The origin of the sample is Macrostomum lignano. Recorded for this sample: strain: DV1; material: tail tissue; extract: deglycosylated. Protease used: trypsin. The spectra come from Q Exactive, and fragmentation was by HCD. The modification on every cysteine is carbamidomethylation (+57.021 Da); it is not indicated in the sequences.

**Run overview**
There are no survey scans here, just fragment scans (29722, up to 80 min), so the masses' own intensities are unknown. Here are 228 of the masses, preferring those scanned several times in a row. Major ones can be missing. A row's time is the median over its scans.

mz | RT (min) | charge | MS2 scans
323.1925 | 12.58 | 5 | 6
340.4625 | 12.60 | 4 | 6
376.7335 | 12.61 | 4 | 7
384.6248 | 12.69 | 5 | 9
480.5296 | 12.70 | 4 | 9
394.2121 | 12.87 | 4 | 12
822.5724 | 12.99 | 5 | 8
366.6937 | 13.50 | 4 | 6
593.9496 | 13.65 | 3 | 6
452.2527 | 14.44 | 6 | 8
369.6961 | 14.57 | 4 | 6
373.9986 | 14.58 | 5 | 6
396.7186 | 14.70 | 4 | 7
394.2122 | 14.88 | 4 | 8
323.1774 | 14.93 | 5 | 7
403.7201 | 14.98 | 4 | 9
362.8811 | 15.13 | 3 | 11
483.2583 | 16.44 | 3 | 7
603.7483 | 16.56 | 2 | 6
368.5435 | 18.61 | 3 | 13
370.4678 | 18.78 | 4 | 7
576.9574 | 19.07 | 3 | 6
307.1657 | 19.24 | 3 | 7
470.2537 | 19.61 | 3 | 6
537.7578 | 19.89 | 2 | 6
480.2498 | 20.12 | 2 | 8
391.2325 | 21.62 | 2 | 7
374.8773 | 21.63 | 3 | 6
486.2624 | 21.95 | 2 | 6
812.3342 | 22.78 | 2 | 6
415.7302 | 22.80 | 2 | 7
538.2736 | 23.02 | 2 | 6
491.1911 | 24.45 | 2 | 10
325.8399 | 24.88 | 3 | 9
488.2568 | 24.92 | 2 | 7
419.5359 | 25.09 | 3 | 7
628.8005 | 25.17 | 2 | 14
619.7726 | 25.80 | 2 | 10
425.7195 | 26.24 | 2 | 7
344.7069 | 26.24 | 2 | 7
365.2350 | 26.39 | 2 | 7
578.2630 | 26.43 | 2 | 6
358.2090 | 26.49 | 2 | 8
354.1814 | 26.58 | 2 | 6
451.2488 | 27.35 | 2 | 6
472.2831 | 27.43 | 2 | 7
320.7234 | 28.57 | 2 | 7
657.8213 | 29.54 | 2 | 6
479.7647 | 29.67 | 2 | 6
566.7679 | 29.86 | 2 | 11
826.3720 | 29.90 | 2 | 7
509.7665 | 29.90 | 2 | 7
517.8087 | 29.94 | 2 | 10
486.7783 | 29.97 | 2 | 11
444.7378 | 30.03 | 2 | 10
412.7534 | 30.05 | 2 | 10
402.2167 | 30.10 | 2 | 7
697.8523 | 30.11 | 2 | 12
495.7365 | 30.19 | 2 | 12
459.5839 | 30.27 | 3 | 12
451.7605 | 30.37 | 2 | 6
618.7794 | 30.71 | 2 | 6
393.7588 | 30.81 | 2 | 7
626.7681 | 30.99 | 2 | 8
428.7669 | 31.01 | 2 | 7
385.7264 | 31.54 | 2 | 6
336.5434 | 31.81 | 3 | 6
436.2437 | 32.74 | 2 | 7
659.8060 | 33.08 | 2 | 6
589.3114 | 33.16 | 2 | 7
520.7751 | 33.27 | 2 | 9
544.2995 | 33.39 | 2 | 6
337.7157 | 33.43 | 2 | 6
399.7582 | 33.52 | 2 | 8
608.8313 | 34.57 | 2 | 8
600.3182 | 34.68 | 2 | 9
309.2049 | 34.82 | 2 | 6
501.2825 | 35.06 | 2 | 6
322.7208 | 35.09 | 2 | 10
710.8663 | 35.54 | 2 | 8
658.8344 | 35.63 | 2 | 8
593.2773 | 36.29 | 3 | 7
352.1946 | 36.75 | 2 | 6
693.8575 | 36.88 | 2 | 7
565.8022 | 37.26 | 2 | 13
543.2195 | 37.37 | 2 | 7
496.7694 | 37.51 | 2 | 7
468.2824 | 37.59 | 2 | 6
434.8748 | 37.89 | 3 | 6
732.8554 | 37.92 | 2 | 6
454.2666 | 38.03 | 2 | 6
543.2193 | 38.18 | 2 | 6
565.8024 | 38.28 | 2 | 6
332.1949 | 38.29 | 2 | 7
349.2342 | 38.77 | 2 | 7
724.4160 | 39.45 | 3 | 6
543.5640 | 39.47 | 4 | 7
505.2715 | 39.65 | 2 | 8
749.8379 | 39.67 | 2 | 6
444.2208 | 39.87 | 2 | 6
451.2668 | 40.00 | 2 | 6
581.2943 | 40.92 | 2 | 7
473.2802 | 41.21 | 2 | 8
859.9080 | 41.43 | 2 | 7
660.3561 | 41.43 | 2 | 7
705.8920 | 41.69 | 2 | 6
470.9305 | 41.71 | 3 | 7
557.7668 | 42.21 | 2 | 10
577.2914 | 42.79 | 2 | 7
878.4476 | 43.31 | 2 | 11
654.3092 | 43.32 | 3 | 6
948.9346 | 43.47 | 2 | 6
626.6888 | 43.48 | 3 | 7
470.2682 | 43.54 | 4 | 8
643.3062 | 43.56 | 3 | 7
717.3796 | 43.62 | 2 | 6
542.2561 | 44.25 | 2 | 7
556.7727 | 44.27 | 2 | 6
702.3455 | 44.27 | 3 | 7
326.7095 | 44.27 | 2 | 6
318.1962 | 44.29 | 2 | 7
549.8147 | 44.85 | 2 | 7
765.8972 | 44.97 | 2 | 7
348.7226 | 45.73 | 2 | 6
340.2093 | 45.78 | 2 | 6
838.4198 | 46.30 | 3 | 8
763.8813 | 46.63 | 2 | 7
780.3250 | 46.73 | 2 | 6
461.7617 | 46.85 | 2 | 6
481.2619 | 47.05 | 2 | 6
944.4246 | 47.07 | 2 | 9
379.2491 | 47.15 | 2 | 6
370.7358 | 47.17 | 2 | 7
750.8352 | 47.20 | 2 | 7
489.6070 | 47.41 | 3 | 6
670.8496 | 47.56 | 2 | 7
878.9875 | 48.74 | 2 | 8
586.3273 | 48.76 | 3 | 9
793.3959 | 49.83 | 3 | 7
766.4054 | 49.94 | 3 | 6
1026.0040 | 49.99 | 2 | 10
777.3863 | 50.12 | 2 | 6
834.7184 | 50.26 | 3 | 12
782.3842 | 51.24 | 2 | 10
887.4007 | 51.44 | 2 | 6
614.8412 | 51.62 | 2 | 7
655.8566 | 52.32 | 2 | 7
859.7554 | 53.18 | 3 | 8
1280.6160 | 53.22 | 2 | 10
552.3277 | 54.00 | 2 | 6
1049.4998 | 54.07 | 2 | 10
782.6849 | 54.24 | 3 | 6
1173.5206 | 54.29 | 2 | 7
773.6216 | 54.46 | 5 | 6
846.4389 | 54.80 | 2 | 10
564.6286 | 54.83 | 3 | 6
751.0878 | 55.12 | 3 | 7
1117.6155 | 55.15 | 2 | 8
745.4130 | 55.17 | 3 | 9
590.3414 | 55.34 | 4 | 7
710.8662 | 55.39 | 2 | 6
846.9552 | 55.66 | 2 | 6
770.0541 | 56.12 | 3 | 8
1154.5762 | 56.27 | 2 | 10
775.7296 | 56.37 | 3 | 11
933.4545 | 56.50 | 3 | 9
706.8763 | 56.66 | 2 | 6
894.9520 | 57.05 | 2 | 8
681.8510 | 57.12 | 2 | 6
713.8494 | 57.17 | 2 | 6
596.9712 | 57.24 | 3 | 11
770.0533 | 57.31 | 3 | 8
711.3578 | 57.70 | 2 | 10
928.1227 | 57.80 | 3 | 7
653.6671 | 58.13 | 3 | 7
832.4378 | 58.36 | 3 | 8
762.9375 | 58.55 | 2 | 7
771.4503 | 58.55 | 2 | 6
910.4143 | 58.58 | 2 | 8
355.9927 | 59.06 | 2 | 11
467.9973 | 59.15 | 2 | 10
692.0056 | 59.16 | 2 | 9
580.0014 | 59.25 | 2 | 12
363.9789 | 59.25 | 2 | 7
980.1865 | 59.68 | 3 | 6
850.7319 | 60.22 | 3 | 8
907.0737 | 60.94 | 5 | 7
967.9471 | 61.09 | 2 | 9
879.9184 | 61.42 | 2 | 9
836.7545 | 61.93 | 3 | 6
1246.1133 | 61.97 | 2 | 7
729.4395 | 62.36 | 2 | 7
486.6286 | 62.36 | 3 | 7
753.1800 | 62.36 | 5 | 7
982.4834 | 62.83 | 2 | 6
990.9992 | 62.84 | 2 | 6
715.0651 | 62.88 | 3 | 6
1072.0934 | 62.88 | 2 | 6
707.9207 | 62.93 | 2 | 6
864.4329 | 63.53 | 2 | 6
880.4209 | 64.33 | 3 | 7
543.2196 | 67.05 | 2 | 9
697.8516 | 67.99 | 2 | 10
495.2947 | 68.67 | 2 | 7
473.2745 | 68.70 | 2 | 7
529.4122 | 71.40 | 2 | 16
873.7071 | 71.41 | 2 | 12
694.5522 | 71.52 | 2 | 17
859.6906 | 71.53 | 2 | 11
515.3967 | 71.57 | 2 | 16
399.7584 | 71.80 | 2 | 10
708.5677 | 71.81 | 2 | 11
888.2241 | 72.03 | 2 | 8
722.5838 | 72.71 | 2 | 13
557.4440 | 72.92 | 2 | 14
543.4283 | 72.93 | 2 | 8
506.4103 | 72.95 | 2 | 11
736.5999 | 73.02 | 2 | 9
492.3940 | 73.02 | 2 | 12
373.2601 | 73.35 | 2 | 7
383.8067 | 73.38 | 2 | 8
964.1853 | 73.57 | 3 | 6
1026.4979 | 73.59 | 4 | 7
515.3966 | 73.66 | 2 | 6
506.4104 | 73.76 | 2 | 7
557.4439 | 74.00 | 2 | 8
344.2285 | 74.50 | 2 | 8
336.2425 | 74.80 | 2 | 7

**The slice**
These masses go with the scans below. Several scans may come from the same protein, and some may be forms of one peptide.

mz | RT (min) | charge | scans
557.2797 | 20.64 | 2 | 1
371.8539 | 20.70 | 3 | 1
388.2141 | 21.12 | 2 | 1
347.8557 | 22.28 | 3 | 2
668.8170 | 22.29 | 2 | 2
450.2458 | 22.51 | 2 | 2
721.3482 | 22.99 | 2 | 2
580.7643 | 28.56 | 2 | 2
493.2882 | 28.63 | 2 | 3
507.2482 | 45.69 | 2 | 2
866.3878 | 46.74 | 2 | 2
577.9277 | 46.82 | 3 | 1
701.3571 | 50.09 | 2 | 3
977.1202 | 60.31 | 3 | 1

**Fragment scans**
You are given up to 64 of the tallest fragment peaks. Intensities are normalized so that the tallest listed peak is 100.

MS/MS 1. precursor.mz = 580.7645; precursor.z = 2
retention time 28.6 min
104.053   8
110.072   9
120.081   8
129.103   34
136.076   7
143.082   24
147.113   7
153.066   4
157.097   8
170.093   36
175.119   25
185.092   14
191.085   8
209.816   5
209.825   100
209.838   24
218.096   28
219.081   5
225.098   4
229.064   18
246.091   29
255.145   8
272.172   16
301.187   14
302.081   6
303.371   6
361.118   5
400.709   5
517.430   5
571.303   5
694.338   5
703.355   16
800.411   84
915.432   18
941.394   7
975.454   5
ID: NMDPSMVNPR (confidence 0.99)
Identified fragments: immonium M = 104.053; PS-CO internal = 157.097; y1+ = 175.119; PS internal = 185.092; SM-CO internal = 191.085; a2+ = 218.096; SM internal = 219.081; b2-NH3+ = 229.064; b2+ = 246.091; y2-NH3+ = 255.145; y2+ = 272.172; b3+ = 361.118; y7++ = 400.709; y6+ = 703.355; y7+ = 800.411; y8+ = 915.432

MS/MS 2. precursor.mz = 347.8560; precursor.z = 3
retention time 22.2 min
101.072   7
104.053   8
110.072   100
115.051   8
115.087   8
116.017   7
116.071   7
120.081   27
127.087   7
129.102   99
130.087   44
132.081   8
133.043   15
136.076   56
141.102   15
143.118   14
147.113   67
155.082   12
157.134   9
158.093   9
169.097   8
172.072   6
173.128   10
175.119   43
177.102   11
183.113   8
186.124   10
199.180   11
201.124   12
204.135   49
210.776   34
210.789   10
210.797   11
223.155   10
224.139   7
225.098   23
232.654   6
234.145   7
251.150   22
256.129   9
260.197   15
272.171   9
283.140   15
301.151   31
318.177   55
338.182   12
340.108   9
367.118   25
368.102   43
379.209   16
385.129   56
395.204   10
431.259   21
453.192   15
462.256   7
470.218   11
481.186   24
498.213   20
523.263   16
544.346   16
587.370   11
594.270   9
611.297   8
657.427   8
ID: CSHILINGK (confidence 0.99)
Identified fragments: immonium H = 110.072; y1-H2O+ = 129.102; y1-NH3+ = 130.087; a1+ = 133.043; y1+ = 147.113; y2-H2O+ = 186.124; y2+ = 204.135; y3-NH3+ = 301.151; y3+ = 318.177; SHI internal = 338.182; b3-H2O+ = 367.118; b3+ = 385.129; y4+ = 431.259; a4+ = 470.218; b4+ = 498.213; y5+ = 544.346; b5+ = 611.297; y6+ = 657.427

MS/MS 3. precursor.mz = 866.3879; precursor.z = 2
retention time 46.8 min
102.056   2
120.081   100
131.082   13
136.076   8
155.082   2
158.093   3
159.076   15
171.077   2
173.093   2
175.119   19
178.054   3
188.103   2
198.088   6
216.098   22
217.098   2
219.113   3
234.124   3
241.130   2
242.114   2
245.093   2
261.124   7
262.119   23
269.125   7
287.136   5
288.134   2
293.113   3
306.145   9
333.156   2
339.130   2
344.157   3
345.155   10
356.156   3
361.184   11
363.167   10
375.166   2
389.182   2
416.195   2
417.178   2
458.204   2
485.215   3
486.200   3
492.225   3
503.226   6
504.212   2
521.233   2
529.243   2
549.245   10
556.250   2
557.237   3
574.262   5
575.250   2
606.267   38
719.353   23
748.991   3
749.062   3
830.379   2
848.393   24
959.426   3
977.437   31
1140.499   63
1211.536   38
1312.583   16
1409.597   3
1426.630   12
ID: SAFNTAYEELGGMGER (confidence 0.99)
Identified fragments: immonium E = 102.056; immonium F = 120.081; a2+ = 131.082; immonium Y = 136.076; TA-H2O internal = 155.082; y1-NH3+ = 158.093; b2+ = 159.076; TA internal = 173.093; y1+ = 175.119; NT-CO internal = 188.103; NT-H2O internal = 198.088; NT internal = 216.098; AF internal = 219.113; FN-CO internal = 234.124; FN internal = 262.119; y2-NH3+ = 287.136; b3-H2O+ = 288.134; YE internal = 293.113; b3+ = 306.145; AFN internal = 333.156; y3-NH3+ = 344.157; FNT-H2O internal = 345.155; y3+ = 361.184; FNT internal = 363.167; y4+ = 492.225; b5-H2O+ = 503.226; b5-NH3+ = 504.212; b5+ = 521.233; y5+ = 549.245; b6-H2O+ = 574.262; b6-NH3+ = 575.250; y6+ = 606.267; y7+ = 719.353; y8-H2O+ = 830.379; y8+ = 848.393; y9-H2O+ = 959.426; y9+ = 977.437; y10+ = 1140.499; y11+ = 1211.536; y12+ = 1312.583; y13-NH3+ = 1409.597; y13+ = 1426.630

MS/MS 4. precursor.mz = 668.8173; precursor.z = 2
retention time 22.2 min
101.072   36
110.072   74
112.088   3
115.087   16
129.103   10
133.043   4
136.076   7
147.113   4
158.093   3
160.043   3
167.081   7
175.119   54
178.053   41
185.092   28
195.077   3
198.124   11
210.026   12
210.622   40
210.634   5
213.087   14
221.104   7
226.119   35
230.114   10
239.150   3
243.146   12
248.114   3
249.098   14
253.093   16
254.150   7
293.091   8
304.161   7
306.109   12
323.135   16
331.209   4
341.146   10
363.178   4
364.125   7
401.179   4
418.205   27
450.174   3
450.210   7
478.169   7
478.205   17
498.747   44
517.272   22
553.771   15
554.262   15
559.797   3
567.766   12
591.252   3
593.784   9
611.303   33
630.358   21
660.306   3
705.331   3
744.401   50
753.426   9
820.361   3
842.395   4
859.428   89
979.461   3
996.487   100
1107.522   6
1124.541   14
ID: DPQHDNLVNER (confidence 0.99)
Identified fragments: immonium Q = 101.072; immonium H = 110.072; immonium R-NH3 = 112.088; y1-NH3+ = 158.093; y1+ = 175.119; a2+ = 185.092; b2-H2O+ = 195.077; PQ-CO internal = 198.124; b2+ = 213.087; PQ internal = 226.119; HD internal = 253.093; y2+ = 304.161; b3-H2O+ = 323.135; b3+ = 341.146; PQH internal = 363.178; y3-NH3+ = 401.179; y3+ = 418.205; a4+ = 450.210; b4+ = 478.205; y8++ = 498.747; y4+ = 517.272; y9-H2O++ = 553.771; y9-NH3++ = 554.262; y10++ = 611.303; y5+ = 630.358; parent-NH3++ = 660.306; PQHDNL internal = 705.331; y6+ = 744.401; b7+ = 820.361; y7-NH3+ = 842.395; y7+ = 859.428; y8-NH3+ = 979.461; y8+ = 996.487; y9-NH3+ = 1107.522; y9+ = 1124.541

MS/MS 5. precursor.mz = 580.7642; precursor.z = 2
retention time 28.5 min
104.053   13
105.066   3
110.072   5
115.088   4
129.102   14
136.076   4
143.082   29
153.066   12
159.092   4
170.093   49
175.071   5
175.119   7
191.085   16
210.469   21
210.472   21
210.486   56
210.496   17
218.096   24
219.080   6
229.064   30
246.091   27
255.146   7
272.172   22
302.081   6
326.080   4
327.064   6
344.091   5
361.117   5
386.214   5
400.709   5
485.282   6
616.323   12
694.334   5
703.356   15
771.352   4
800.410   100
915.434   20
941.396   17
The same precursor as scan 1 and at about the same time. The peaks in common include scan 1's b2+, b3+, y1+, y2+, y6+, y7+, y7++ and y8+.
ID: NMDPSMVNPR (confidence 0.99)
Identified fragments: immonium M = 104.053; y1+ = 175.119; SM-CO internal = 191.085; a2+ = 218.096; SM internal = 219.080; b2-NH3+ = 229.064; b2+ = 246.091; y2-NH3+ = 255.146; y2+ = 272.172; b3-NH3+ = 344.091; b3+ = 361.117; y3+ = 386.214; y7++ = 400.709; y4+ = 485.282; y5+ = 616.323; y6+ = 703.356; y7+ = 800.410; y8+ = 915.434

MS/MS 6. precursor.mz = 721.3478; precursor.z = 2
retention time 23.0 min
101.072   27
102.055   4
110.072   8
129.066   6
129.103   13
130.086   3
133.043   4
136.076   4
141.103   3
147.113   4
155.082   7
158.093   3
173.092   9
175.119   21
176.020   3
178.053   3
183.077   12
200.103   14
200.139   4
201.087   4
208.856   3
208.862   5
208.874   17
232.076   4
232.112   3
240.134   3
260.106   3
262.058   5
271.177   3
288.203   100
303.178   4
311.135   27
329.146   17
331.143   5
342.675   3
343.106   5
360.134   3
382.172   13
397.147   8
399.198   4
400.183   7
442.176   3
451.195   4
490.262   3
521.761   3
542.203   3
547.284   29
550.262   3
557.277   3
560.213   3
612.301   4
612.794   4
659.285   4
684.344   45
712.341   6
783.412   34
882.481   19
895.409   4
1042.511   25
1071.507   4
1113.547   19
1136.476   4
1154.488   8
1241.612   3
ID: EAQACVVHGSDLR (confidence 0.99)
Identified fragments: immonium Q = 101.072; a1+ = 102.055; immonium H = 110.072; immonium C(cam) = 133.043; y1-NH3+ = 158.093; a2+ = 173.092; y1+ = 175.119; b2-H2O+ = 183.077; AQ internal = 200.103; b2+ = 201.087; AC internal = 232.076; CV-CO internal = 232.112; CV internal = 260.106; y2-NH3+ = 271.177; y2+ = 288.203; b3-H2O+ = 311.135; b3+ = 329.146; ACV internal = 331.143; y6++ = 342.675; QAC internal = 360.134; b4-H2O+ = 382.172; HGSD internal = 397.147; b4+ = 400.183; y4+ = 490.262; y9++ = 521.761; b5-H2O+ = 542.203; y5+ = 547.284; y10++ = 557.277; b5+ = 560.213; y11-H2O++ = 612.301; y11-NH3++ = 612.794; b6+ = 659.285; y6+ = 684.344; parent-H2O++ = 712.341; y7+ = 783.412; y8+ = 882.481; b8+ = 895.409; y9+ = 1042.511; y10+ = 1113.547; b11-H2O+ = 1136.476; b11+ = 1154.488; y11+ = 1241.612

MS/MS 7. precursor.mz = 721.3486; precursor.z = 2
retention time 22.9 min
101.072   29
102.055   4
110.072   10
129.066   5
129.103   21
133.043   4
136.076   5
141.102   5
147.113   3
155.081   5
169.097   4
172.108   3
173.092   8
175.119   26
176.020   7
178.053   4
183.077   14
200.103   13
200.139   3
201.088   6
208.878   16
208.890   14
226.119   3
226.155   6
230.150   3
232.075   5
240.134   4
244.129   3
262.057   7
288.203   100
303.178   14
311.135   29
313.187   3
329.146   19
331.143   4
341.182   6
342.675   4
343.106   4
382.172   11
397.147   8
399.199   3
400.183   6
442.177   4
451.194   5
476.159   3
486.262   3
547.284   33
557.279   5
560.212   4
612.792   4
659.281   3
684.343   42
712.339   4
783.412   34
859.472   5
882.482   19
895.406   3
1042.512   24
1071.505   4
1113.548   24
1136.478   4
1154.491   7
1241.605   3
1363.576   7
Same precursor as scan 6 and at about the same time. The peaks in common include scan 6's y6+, y6++, y7+, y8+, y9+, y10+, y10++ and y11+.
ID: EAQACVVHGSDLR (confidence 0.99)
Identified fragments: immonium Q = 101.072; a1+ = 102.055; immonium H = 110.072; immonium C(cam) = 133.043; AQ-CO internal = 172.108; a2+ = 173.092; y1+ = 175.119; b2-H2O+ = 183.077; AQ internal = 200.103; b2+ = 201.088; AC internal = 232.075; y2+ = 288.203; b3-H2O+ = 311.135; b3+ = 329.146; ACV internal = 331.143; y6++ = 342.675; b4-H2O+ = 382.172; HGSD internal = 397.147; b4+ = 400.183; y5+ = 547.284; y10++ = 557.279; b5+ = 560.212; y11-NH3++ = 612.792; b6+ = 659.281; y6+ = 684.343; parent-H2O++ = 712.339; y7+ = 783.412; y8+ = 882.482; b8+ = 895.406; y9+ = 1042.512; y10+ = 1113.548; b11-H2O+ = 1136.478; b11+ = 1154.491; y11+ = 1241.605

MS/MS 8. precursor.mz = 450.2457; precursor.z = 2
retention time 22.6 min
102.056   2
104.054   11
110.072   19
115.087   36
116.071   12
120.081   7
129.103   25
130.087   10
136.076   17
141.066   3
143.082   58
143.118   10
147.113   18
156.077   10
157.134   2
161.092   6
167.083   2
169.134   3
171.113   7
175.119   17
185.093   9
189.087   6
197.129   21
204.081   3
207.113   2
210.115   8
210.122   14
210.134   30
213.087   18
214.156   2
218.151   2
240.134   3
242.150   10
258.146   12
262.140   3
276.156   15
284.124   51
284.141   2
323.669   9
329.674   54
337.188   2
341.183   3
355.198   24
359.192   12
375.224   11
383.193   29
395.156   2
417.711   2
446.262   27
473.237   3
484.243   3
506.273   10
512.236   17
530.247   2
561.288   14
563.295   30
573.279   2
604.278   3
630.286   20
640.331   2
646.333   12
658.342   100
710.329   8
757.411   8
ID: AAVPDAVEK (confidence 0.99)
Identified fragments: immonium E = 102.056; a2+ = 115.087; y1-H2O+ = 129.103; y1-NH3+ = 130.087; b2+ = 143.082; AV-CO internal = 143.118; y1+ = 147.113; VP-CO internal = 169.134; AV internal = 171.113; PD-CO internal = 185.093; VP internal = 197.129; PD internal = 213.087; a3+ = 214.156; b3+ = 242.150; y2-H2O+ = 258.146; y2+ = 276.156; PDA internal = 284.124; y6++ = 329.674; y3+ = 375.224; AVPD internal = 383.193; y4+ = 446.262; PDAVE internal = 512.236; y5+ = 561.288; y6-H2O+ = 640.331; y6+ = 658.342; y7+ = 757.411

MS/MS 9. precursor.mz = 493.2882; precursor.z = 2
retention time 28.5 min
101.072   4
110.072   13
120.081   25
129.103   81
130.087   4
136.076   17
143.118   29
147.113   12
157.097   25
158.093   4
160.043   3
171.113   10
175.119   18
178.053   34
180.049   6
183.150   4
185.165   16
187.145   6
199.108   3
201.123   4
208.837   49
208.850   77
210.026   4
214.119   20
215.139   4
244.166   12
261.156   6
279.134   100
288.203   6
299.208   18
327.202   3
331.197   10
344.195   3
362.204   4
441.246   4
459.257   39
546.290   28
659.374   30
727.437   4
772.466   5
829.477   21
ID: GVGIISPTNK (confidence 0.99)
Identified fragments: a2+ = 129.103; y1-NH3+ = 130.087; y1+ = 147.113; b2+ = 157.097; b3+ = 214.119; y2+ = 261.156; a4+ = 299.208; b4+ = 327.202; y3-H2O+ = 344.195; y3+ = 362.204; y4-H2O+ = 441.246; y4+ = 459.257; y5+ = 546.290; y6+ = 659.374; y7+ = 772.466; y8+ = 829.477

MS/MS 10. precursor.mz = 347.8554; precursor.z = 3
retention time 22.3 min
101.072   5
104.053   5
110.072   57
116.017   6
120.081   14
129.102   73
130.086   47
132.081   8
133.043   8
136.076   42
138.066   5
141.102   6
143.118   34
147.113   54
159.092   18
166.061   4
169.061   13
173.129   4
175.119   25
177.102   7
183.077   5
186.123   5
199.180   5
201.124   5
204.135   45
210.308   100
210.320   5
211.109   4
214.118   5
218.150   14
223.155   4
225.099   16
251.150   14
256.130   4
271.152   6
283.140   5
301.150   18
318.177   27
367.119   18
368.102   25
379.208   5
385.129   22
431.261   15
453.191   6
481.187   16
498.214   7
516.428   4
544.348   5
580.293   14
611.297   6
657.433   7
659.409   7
Same precursor as scan 2 and at about the same time. Shared peaks include that scan's b4+, b5+, y1+, y2+, y3+, y4+, y5+ and y6+.
ID: CSHILINGK (confidence 0.99)
Identified fragments: immonium H = 110.072; y1-H2O+ = 129.102; y1-NH3+ = 130.086; a1+ = 133.043; y1+ = 147.113; y2-H2O+ = 186.123; y2+ = 204.135; y3-NH3+ = 301.150; y3+ = 318.177; b3-H2O+ = 367.119; b3+ = 385.129; y4+ = 431.261; b4+ = 498.214; y5+ = 544.348; b5+ = 611.297; y6+ = 657.433

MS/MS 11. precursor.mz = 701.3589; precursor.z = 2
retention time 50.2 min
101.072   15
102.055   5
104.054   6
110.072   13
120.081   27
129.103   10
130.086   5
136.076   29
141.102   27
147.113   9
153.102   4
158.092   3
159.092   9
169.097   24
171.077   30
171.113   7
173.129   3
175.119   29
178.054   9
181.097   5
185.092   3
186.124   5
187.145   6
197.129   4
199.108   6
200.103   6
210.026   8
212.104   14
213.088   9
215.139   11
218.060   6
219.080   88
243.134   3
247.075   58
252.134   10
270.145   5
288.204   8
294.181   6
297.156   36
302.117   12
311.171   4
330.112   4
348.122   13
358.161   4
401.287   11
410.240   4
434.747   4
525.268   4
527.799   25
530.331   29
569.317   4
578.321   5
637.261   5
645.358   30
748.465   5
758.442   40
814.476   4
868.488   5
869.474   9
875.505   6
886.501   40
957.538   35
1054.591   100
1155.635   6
ID: DMTPAQIDEILR (confidence 0.99)
Identified fragments: immonium Q = 101.072; immonium E = 102.055; immonium M = 104.054; PA-CO internal = 141.102; y1-NH3+ = 158.092; PA internal = 169.097; TP-CO internal = 171.113; y1+ = 175.119; TP-H2O internal = 181.097; TP internal = 199.108; AQ internal = 200.103; EI-CO internal = 215.139; a2+ = 219.080; EI internal = 243.134; b2+ = 247.075; TPA-H2O internal = 252.134; TPA internal = 270.145; y2+ = 288.204; PAQ internal = 297.156; b3-H2O+ = 330.112; b3+ = 348.122; IDE internal = 358.161; y3+ = 401.287; PAQI internal = 410.240; y7-H2O++ = 434.747; PAQID internal = 525.268; y9++ = 527.799; y4+ = 530.331; y10-H2O++ = 569.317; y10++ = 578.321; y5+ = 645.358; y6+ = 758.442; y7-H2O+ = 868.488; y7-NH3+ = 869.474; y7+ = 886.501; y8+ = 957.538; y9+ = 1054.591; y10+ = 1155.635

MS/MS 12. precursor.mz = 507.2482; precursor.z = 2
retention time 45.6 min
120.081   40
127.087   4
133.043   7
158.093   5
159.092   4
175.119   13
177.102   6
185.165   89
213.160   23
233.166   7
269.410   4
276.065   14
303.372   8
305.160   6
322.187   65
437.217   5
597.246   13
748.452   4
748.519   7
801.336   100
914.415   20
ID: VLGFCDFR (confidence 0.99)
Identified fragments: immonium F = 120.081; immonium C(cam) = 133.043; y1-NH3+ = 158.093; y1+ = 175.119; a2+ = 185.165; b2+ = 213.160; CD internal = 276.065; y2-NH3+ = 305.160; y2+ = 322.187; y3+ = 437.217; y4+ = 597.246; y6+ = 801.336; y7+ = 914.415

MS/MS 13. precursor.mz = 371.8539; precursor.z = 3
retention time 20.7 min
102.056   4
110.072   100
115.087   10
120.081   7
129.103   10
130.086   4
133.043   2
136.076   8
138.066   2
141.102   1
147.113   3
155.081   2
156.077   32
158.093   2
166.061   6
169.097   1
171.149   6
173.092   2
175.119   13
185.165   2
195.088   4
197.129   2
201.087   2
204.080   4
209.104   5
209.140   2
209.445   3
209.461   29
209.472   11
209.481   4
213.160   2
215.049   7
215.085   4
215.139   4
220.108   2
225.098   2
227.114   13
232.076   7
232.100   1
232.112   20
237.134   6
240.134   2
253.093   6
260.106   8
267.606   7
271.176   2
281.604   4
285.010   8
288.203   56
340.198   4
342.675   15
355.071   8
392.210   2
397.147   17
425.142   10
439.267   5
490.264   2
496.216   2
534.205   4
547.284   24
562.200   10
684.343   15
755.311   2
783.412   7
Relative to scan 6, this peptide measures about 328.14 Da lighter. Recurring here: that scan's y1+, y2+, y4+, y5+, y6+, y6++ and y7+. Moved by the same mass: scan 6's b5+ to 232.076 (b2+ here).
ID: ACVVHGSDLR (confidence 0.99)
Identified fragments: immonium H = 110.072; immonium C(cam) = 133.043; y1-NH3+ = 158.093; y1+ = 175.119; HG internal = 195.088; a2+ = 204.080; VH-CO internal = 209.140; b2+ = 232.076; CV-CO internal = 232.112; VH internal = 237.134; CV internal = 260.106; y2-NH3+ = 271.176; y2+ = 288.203; y6++ = 342.675; y7++ = 392.210; HGSD internal = 397.147; y4+ = 490.264; y5+ = 547.284; y6+ = 684.343; y7+ = 783.412

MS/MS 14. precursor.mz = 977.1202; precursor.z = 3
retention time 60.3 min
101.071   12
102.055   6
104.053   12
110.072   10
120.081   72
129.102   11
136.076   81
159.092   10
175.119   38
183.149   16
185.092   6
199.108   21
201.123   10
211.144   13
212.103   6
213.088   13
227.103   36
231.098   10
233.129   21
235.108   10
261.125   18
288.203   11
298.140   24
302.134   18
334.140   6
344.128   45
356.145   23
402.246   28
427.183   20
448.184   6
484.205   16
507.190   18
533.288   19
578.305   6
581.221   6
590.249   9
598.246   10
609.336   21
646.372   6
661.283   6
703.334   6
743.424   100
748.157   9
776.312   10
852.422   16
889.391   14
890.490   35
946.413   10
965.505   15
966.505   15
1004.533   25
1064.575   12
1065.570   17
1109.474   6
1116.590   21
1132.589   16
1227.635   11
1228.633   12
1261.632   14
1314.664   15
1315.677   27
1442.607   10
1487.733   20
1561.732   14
ID: LPAEEYADGYAFDPEEQNFPLMNLR (confidence 0.99)
Identified fragments: immonium Q = 101.071; immonium E = 102.055; immonium M = 104.053; immonium F = 120.081; immonium Y = 136.076; y1+ = 175.119; a2+ = 183.149; DP-CO internal = 185.092; PE-CO internal = 199.108; b2+ = 211.144; DP internal = 213.088; PE internal = 227.103; YA internal = 235.108; y2+ = 288.203; PAE internal = 298.140; AFD internal = 334.140; PEE internal = 356.145; y3+ = 402.246; PAEE internal = 427.183; PEEQ internal = 484.205; y4+ = 533.288; PAEEY internal = 590.249; PEEQN internal = 598.246; y5+ = 646.372; PAEEYA internal = 661.283; b6+ = 703.334; y6+ = 743.424; b8+ = 889.391; y7+ = 890.490; b9+ = 946.413; y8+ = 1004.533; b10+ = 1109.474; y9+ = 1132.589; y10+ = 1261.632; b13+ = 1442.607; y12+ = 1487.733

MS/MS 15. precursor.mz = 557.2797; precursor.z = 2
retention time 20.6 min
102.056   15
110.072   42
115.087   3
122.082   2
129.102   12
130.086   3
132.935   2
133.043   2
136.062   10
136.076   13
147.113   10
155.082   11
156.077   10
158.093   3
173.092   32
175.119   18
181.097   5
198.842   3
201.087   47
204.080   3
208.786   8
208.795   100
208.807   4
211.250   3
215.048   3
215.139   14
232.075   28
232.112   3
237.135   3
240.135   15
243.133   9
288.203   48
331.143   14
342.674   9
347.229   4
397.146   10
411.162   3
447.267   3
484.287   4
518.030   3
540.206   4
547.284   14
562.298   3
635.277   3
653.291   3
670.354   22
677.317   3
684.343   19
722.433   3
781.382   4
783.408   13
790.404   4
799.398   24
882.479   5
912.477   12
Same neutral mass as scan 13, at another charge and at about the same time. Recurring here: that scan's b2+, y1+, y2+, y5+, y6+, y6++ and y7+.
ID: ACVVHGSDLR (confidence 0.99)
Identified fragments: immonium H = 110.072; immonium C(cam) = 133.043; y1-NH3+ = 158.093; y1+ = 175.119; a2+ = 204.080; b2+ = 232.075; y2+ = 288.203; b3+ = 331.143; y6++ = 342.674; HGSD internal = 397.146; y5+ = 547.284; y6+ = 684.343; y7+ = 783.408; y8+ = 882.479

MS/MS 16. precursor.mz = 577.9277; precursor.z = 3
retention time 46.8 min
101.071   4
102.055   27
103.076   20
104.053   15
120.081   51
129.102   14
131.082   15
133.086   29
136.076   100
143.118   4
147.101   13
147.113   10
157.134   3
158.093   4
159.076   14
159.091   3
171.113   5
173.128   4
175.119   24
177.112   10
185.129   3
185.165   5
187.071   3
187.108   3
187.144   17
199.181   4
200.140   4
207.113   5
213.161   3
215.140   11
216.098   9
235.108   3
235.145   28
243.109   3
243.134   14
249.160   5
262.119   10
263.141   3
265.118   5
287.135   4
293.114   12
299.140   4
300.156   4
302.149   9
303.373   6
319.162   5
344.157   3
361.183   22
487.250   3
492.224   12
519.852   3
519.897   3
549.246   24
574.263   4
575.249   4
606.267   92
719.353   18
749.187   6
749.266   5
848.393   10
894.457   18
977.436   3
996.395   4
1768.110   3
Same neutral mass as scan 3, at another charge and at about the same time. The peaks in common include that scan's y1+, y3+, y4+, y5+, y6+, y7+, y8+ and y9+.
ID: SAFNTAYEELGGMGER (confidence 0.99)
Identified fragments: immonium E = 102.055; immonium M = 104.053; immonium F = 120.081; a2+ = 131.082; immonium Y = 136.076; LG-CO internal = 143.118; y1-NH3+ = 158.093; b2+ = 159.076; LG internal = 171.113; y1+ = 175.119; GE internal = 187.071; AY-CO internal = 207.113; EL-CO internal = 215.140; NT internal = 216.098; AY internal = 235.108; EL internal = 243.134; FN internal = 262.119; YE-CO internal = 265.118; y2-NH3+ = 287.135; YE internal = 293.114; ELG internal = 300.156; y3-NH3+ = 344.157; y3+ = 361.183; y4+ = 492.224; y5+ = 549.246; b6-H2O+ = 574.263; b6-NH3+ = 575.249; y6+ = 606.267; y7+ = 719.353; y8+ = 848.393; y9+ = 977.436; b9-NH3+ = 996.395

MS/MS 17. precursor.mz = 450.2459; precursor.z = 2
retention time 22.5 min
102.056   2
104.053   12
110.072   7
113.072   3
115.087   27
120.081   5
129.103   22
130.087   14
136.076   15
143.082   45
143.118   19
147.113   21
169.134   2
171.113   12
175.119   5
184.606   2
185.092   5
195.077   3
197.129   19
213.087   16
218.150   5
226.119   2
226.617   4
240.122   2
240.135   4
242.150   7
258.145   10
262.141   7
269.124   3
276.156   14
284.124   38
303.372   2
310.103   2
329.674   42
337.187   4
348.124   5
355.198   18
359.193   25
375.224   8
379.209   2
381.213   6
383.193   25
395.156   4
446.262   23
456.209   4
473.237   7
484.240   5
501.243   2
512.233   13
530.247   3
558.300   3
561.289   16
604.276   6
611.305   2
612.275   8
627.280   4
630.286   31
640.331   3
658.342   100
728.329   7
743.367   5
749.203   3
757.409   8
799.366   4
Same precursor as scan 8 and at about the same time. The peaks in common include scan 8's y1+, y2+, y3+, y4+, y5+, y6+, y6++ and y7+.
ID: AAVPDAVEK (confidence 0.99)
Identified fragments: immonium E = 102.056; a2+ = 115.087; y1-H2O+ = 129.103; y1-NH3+ = 130.087; b2+ = 143.082; AV-CO internal = 143.118; y1+ = 147.113; VP-CO internal = 169.134; AV internal = 171.113; PD-CO internal = 185.092; VP internal = 197.129; PD internal = 213.087; b3+ = 242.150; y2-H2O+ = 258.145; y2+ = 276.156; PDA internal = 284.124; y6++ = 329.674; y3+ = 375.224; y7++ = 379.209; AVPD internal = 383.193; y4+ = 446.262; PDAVE internal = 512.233; y5+ = 561.289; y6-H2O+ = 640.331; y6+ = 658.342; y7+ = 757.409

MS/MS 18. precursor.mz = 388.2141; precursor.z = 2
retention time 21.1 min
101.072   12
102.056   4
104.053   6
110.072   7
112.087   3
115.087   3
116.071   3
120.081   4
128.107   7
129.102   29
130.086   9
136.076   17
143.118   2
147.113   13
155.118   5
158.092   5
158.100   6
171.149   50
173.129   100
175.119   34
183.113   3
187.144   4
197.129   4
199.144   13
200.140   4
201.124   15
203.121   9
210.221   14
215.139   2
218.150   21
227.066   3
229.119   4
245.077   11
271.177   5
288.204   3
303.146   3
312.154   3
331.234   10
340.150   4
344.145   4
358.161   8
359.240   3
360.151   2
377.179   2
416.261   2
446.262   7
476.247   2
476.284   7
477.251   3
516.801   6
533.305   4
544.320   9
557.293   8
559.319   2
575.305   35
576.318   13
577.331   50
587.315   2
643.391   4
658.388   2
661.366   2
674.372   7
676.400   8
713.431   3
ID: TVEDIAK (confidence 0.99)
Identified fragments: immonium E = 102.056; y1-H2O+ = 129.102; y1-NH3+ = 130.086; y1+ = 147.113; a2+ = 173.129; b2-H2O+ = 183.113; y2-H2O+ = 200.140; b2+ = 201.124; y2+ = 218.150; b3-H2O+ = 312.154; y3+ = 331.234; EDI-H2O internal = 340.150; VED internal = 344.145; EDI internal = 358.161; y4+ = 446.262; y5-H2O+ = 557.293; y5+ = 575.305; y6+ = 674.372

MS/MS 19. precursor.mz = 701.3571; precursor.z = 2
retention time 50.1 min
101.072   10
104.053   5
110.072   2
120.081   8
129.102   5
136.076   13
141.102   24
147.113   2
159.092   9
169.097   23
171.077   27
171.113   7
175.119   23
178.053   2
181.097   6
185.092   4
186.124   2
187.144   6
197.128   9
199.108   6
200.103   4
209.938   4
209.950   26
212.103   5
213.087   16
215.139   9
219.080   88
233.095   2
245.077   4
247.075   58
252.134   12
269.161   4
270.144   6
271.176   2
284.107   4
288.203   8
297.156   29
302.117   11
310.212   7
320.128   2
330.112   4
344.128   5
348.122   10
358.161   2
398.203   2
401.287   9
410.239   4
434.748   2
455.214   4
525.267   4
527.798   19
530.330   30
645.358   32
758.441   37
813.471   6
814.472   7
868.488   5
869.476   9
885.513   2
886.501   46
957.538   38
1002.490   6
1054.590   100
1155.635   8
The same precursor as scan 11 and at about the same time. The peaks in common include that scan's y4+, y5+, y6+, y7+, y8+, y9+, y9++ and y10+.
ID: DMTPAQIDEILR (confidence 0.99)
Identified fragments: immonium Q = 101.072; immonium M = 104.053; PA-CO internal = 141.102; PA internal = 169.097; TP-CO internal = 171.113; y1+ = 175.119; TP-H2O internal = 181.097; TP internal = 199.108; AQ internal = 200.103; a2+ = 219.080; MT internal = 233.095; DE internal = 245.077; b2+ = 247.075; TPA-H2O internal = 252.134; TPA internal = 270.144; y2-NH3+ = 271.176; y2+ = 288.203; PAQ internal = 297.156; a3+ = 320.128; b3-H2O+ = 330.112; b3+ = 348.122; IDE internal = 358.161; TPAQ internal = 398.203; y3+ = 401.287; PAQI internal = 410.239; y7-H2O++ = 434.748; PAQID internal = 525.267; y9++ = 527.798; y4+ = 530.330; y5+ = 645.358; y6+ = 758.441; y7-H2O+ = 868.488; y7-NH3+ = 869.476; y7+ = 886.501; y8+ = 957.538; y9+ = 1054.590; y10+ = 1155.635

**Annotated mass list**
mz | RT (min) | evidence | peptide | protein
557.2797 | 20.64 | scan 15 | ACVVHGSDLR | Sodium/potassium-transporting ATPase subunit alpha (A0A267GWX4)
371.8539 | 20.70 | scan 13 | ACVVHGSDLR | Sodium/potassium-transporting ATPase subunit alpha (A0A267GWX4)
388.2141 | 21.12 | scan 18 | TVEDIAK | Sodium/potassium-transporting ATPase subunit alpha (A0A267GWX4)
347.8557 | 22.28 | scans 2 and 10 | CSHILINGK | Sodium/potassium-transporting ATPase subunit alpha (A0A267GWX4)
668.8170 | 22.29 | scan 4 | DPQHDNLVNER | Sodium/potassium-transporting ATPase subunit alpha (A0A267GWX4)
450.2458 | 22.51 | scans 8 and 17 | AAVPDAVEK | Sodium/potassium-transporting ATPase subunit alpha (A0A267GWX4)
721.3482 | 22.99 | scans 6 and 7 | EAQACVVHGSDLR | Sodium/potassium-transporting ATPase subunit alpha (A0A267GWX4)
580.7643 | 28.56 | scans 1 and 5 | NMDPSMVNPR | Sodium/potassium-transporting ATPase subunit alpha (A0A267GWX4)
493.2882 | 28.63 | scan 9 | GVGIISPTNK | Sodium/potassium-transporting ATPase subunit alpha (A0A267GWX4)
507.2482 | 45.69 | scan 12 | VLGFCDFR | Sodium/potassium-transporting ATPase subunit alpha (A0A267GWX4)
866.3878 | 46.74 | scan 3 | SAFNTAYEELGGMGER | Sodium/potassium-transporting ATPase subunit alpha (A0A267GWX4)
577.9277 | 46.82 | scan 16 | SAFNTAYEELGGMGER | Sodium/potassium-transporting ATPase subunit alpha (A0A267GWX4)
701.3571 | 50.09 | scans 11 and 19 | DMTPAQIDEILR | Sodium/potassium-transporting ATPase subunit alpha (A0A267GWX4)
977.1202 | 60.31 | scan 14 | LPAEEYADGYAFDPEEQNFPLMNLR | Sodium/potassium-transporting ATPase subunit alpha (A0A267GWX4)

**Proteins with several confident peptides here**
- Scans 1, 2, 3, 4, 5, 6, 7, 8, 9, 10, 11, 12, 13, 14, 15, 16, 17, 18 and 19: 12 peptides of Sodium/potassium-transporting ATPase subunit alpha (BOX15_Mlig021528g1, A0A267GWX4). These scans cover residues 501-509, 519-567, 580-588, 613-629, 632-666 and 821-831 of its 1007 residues.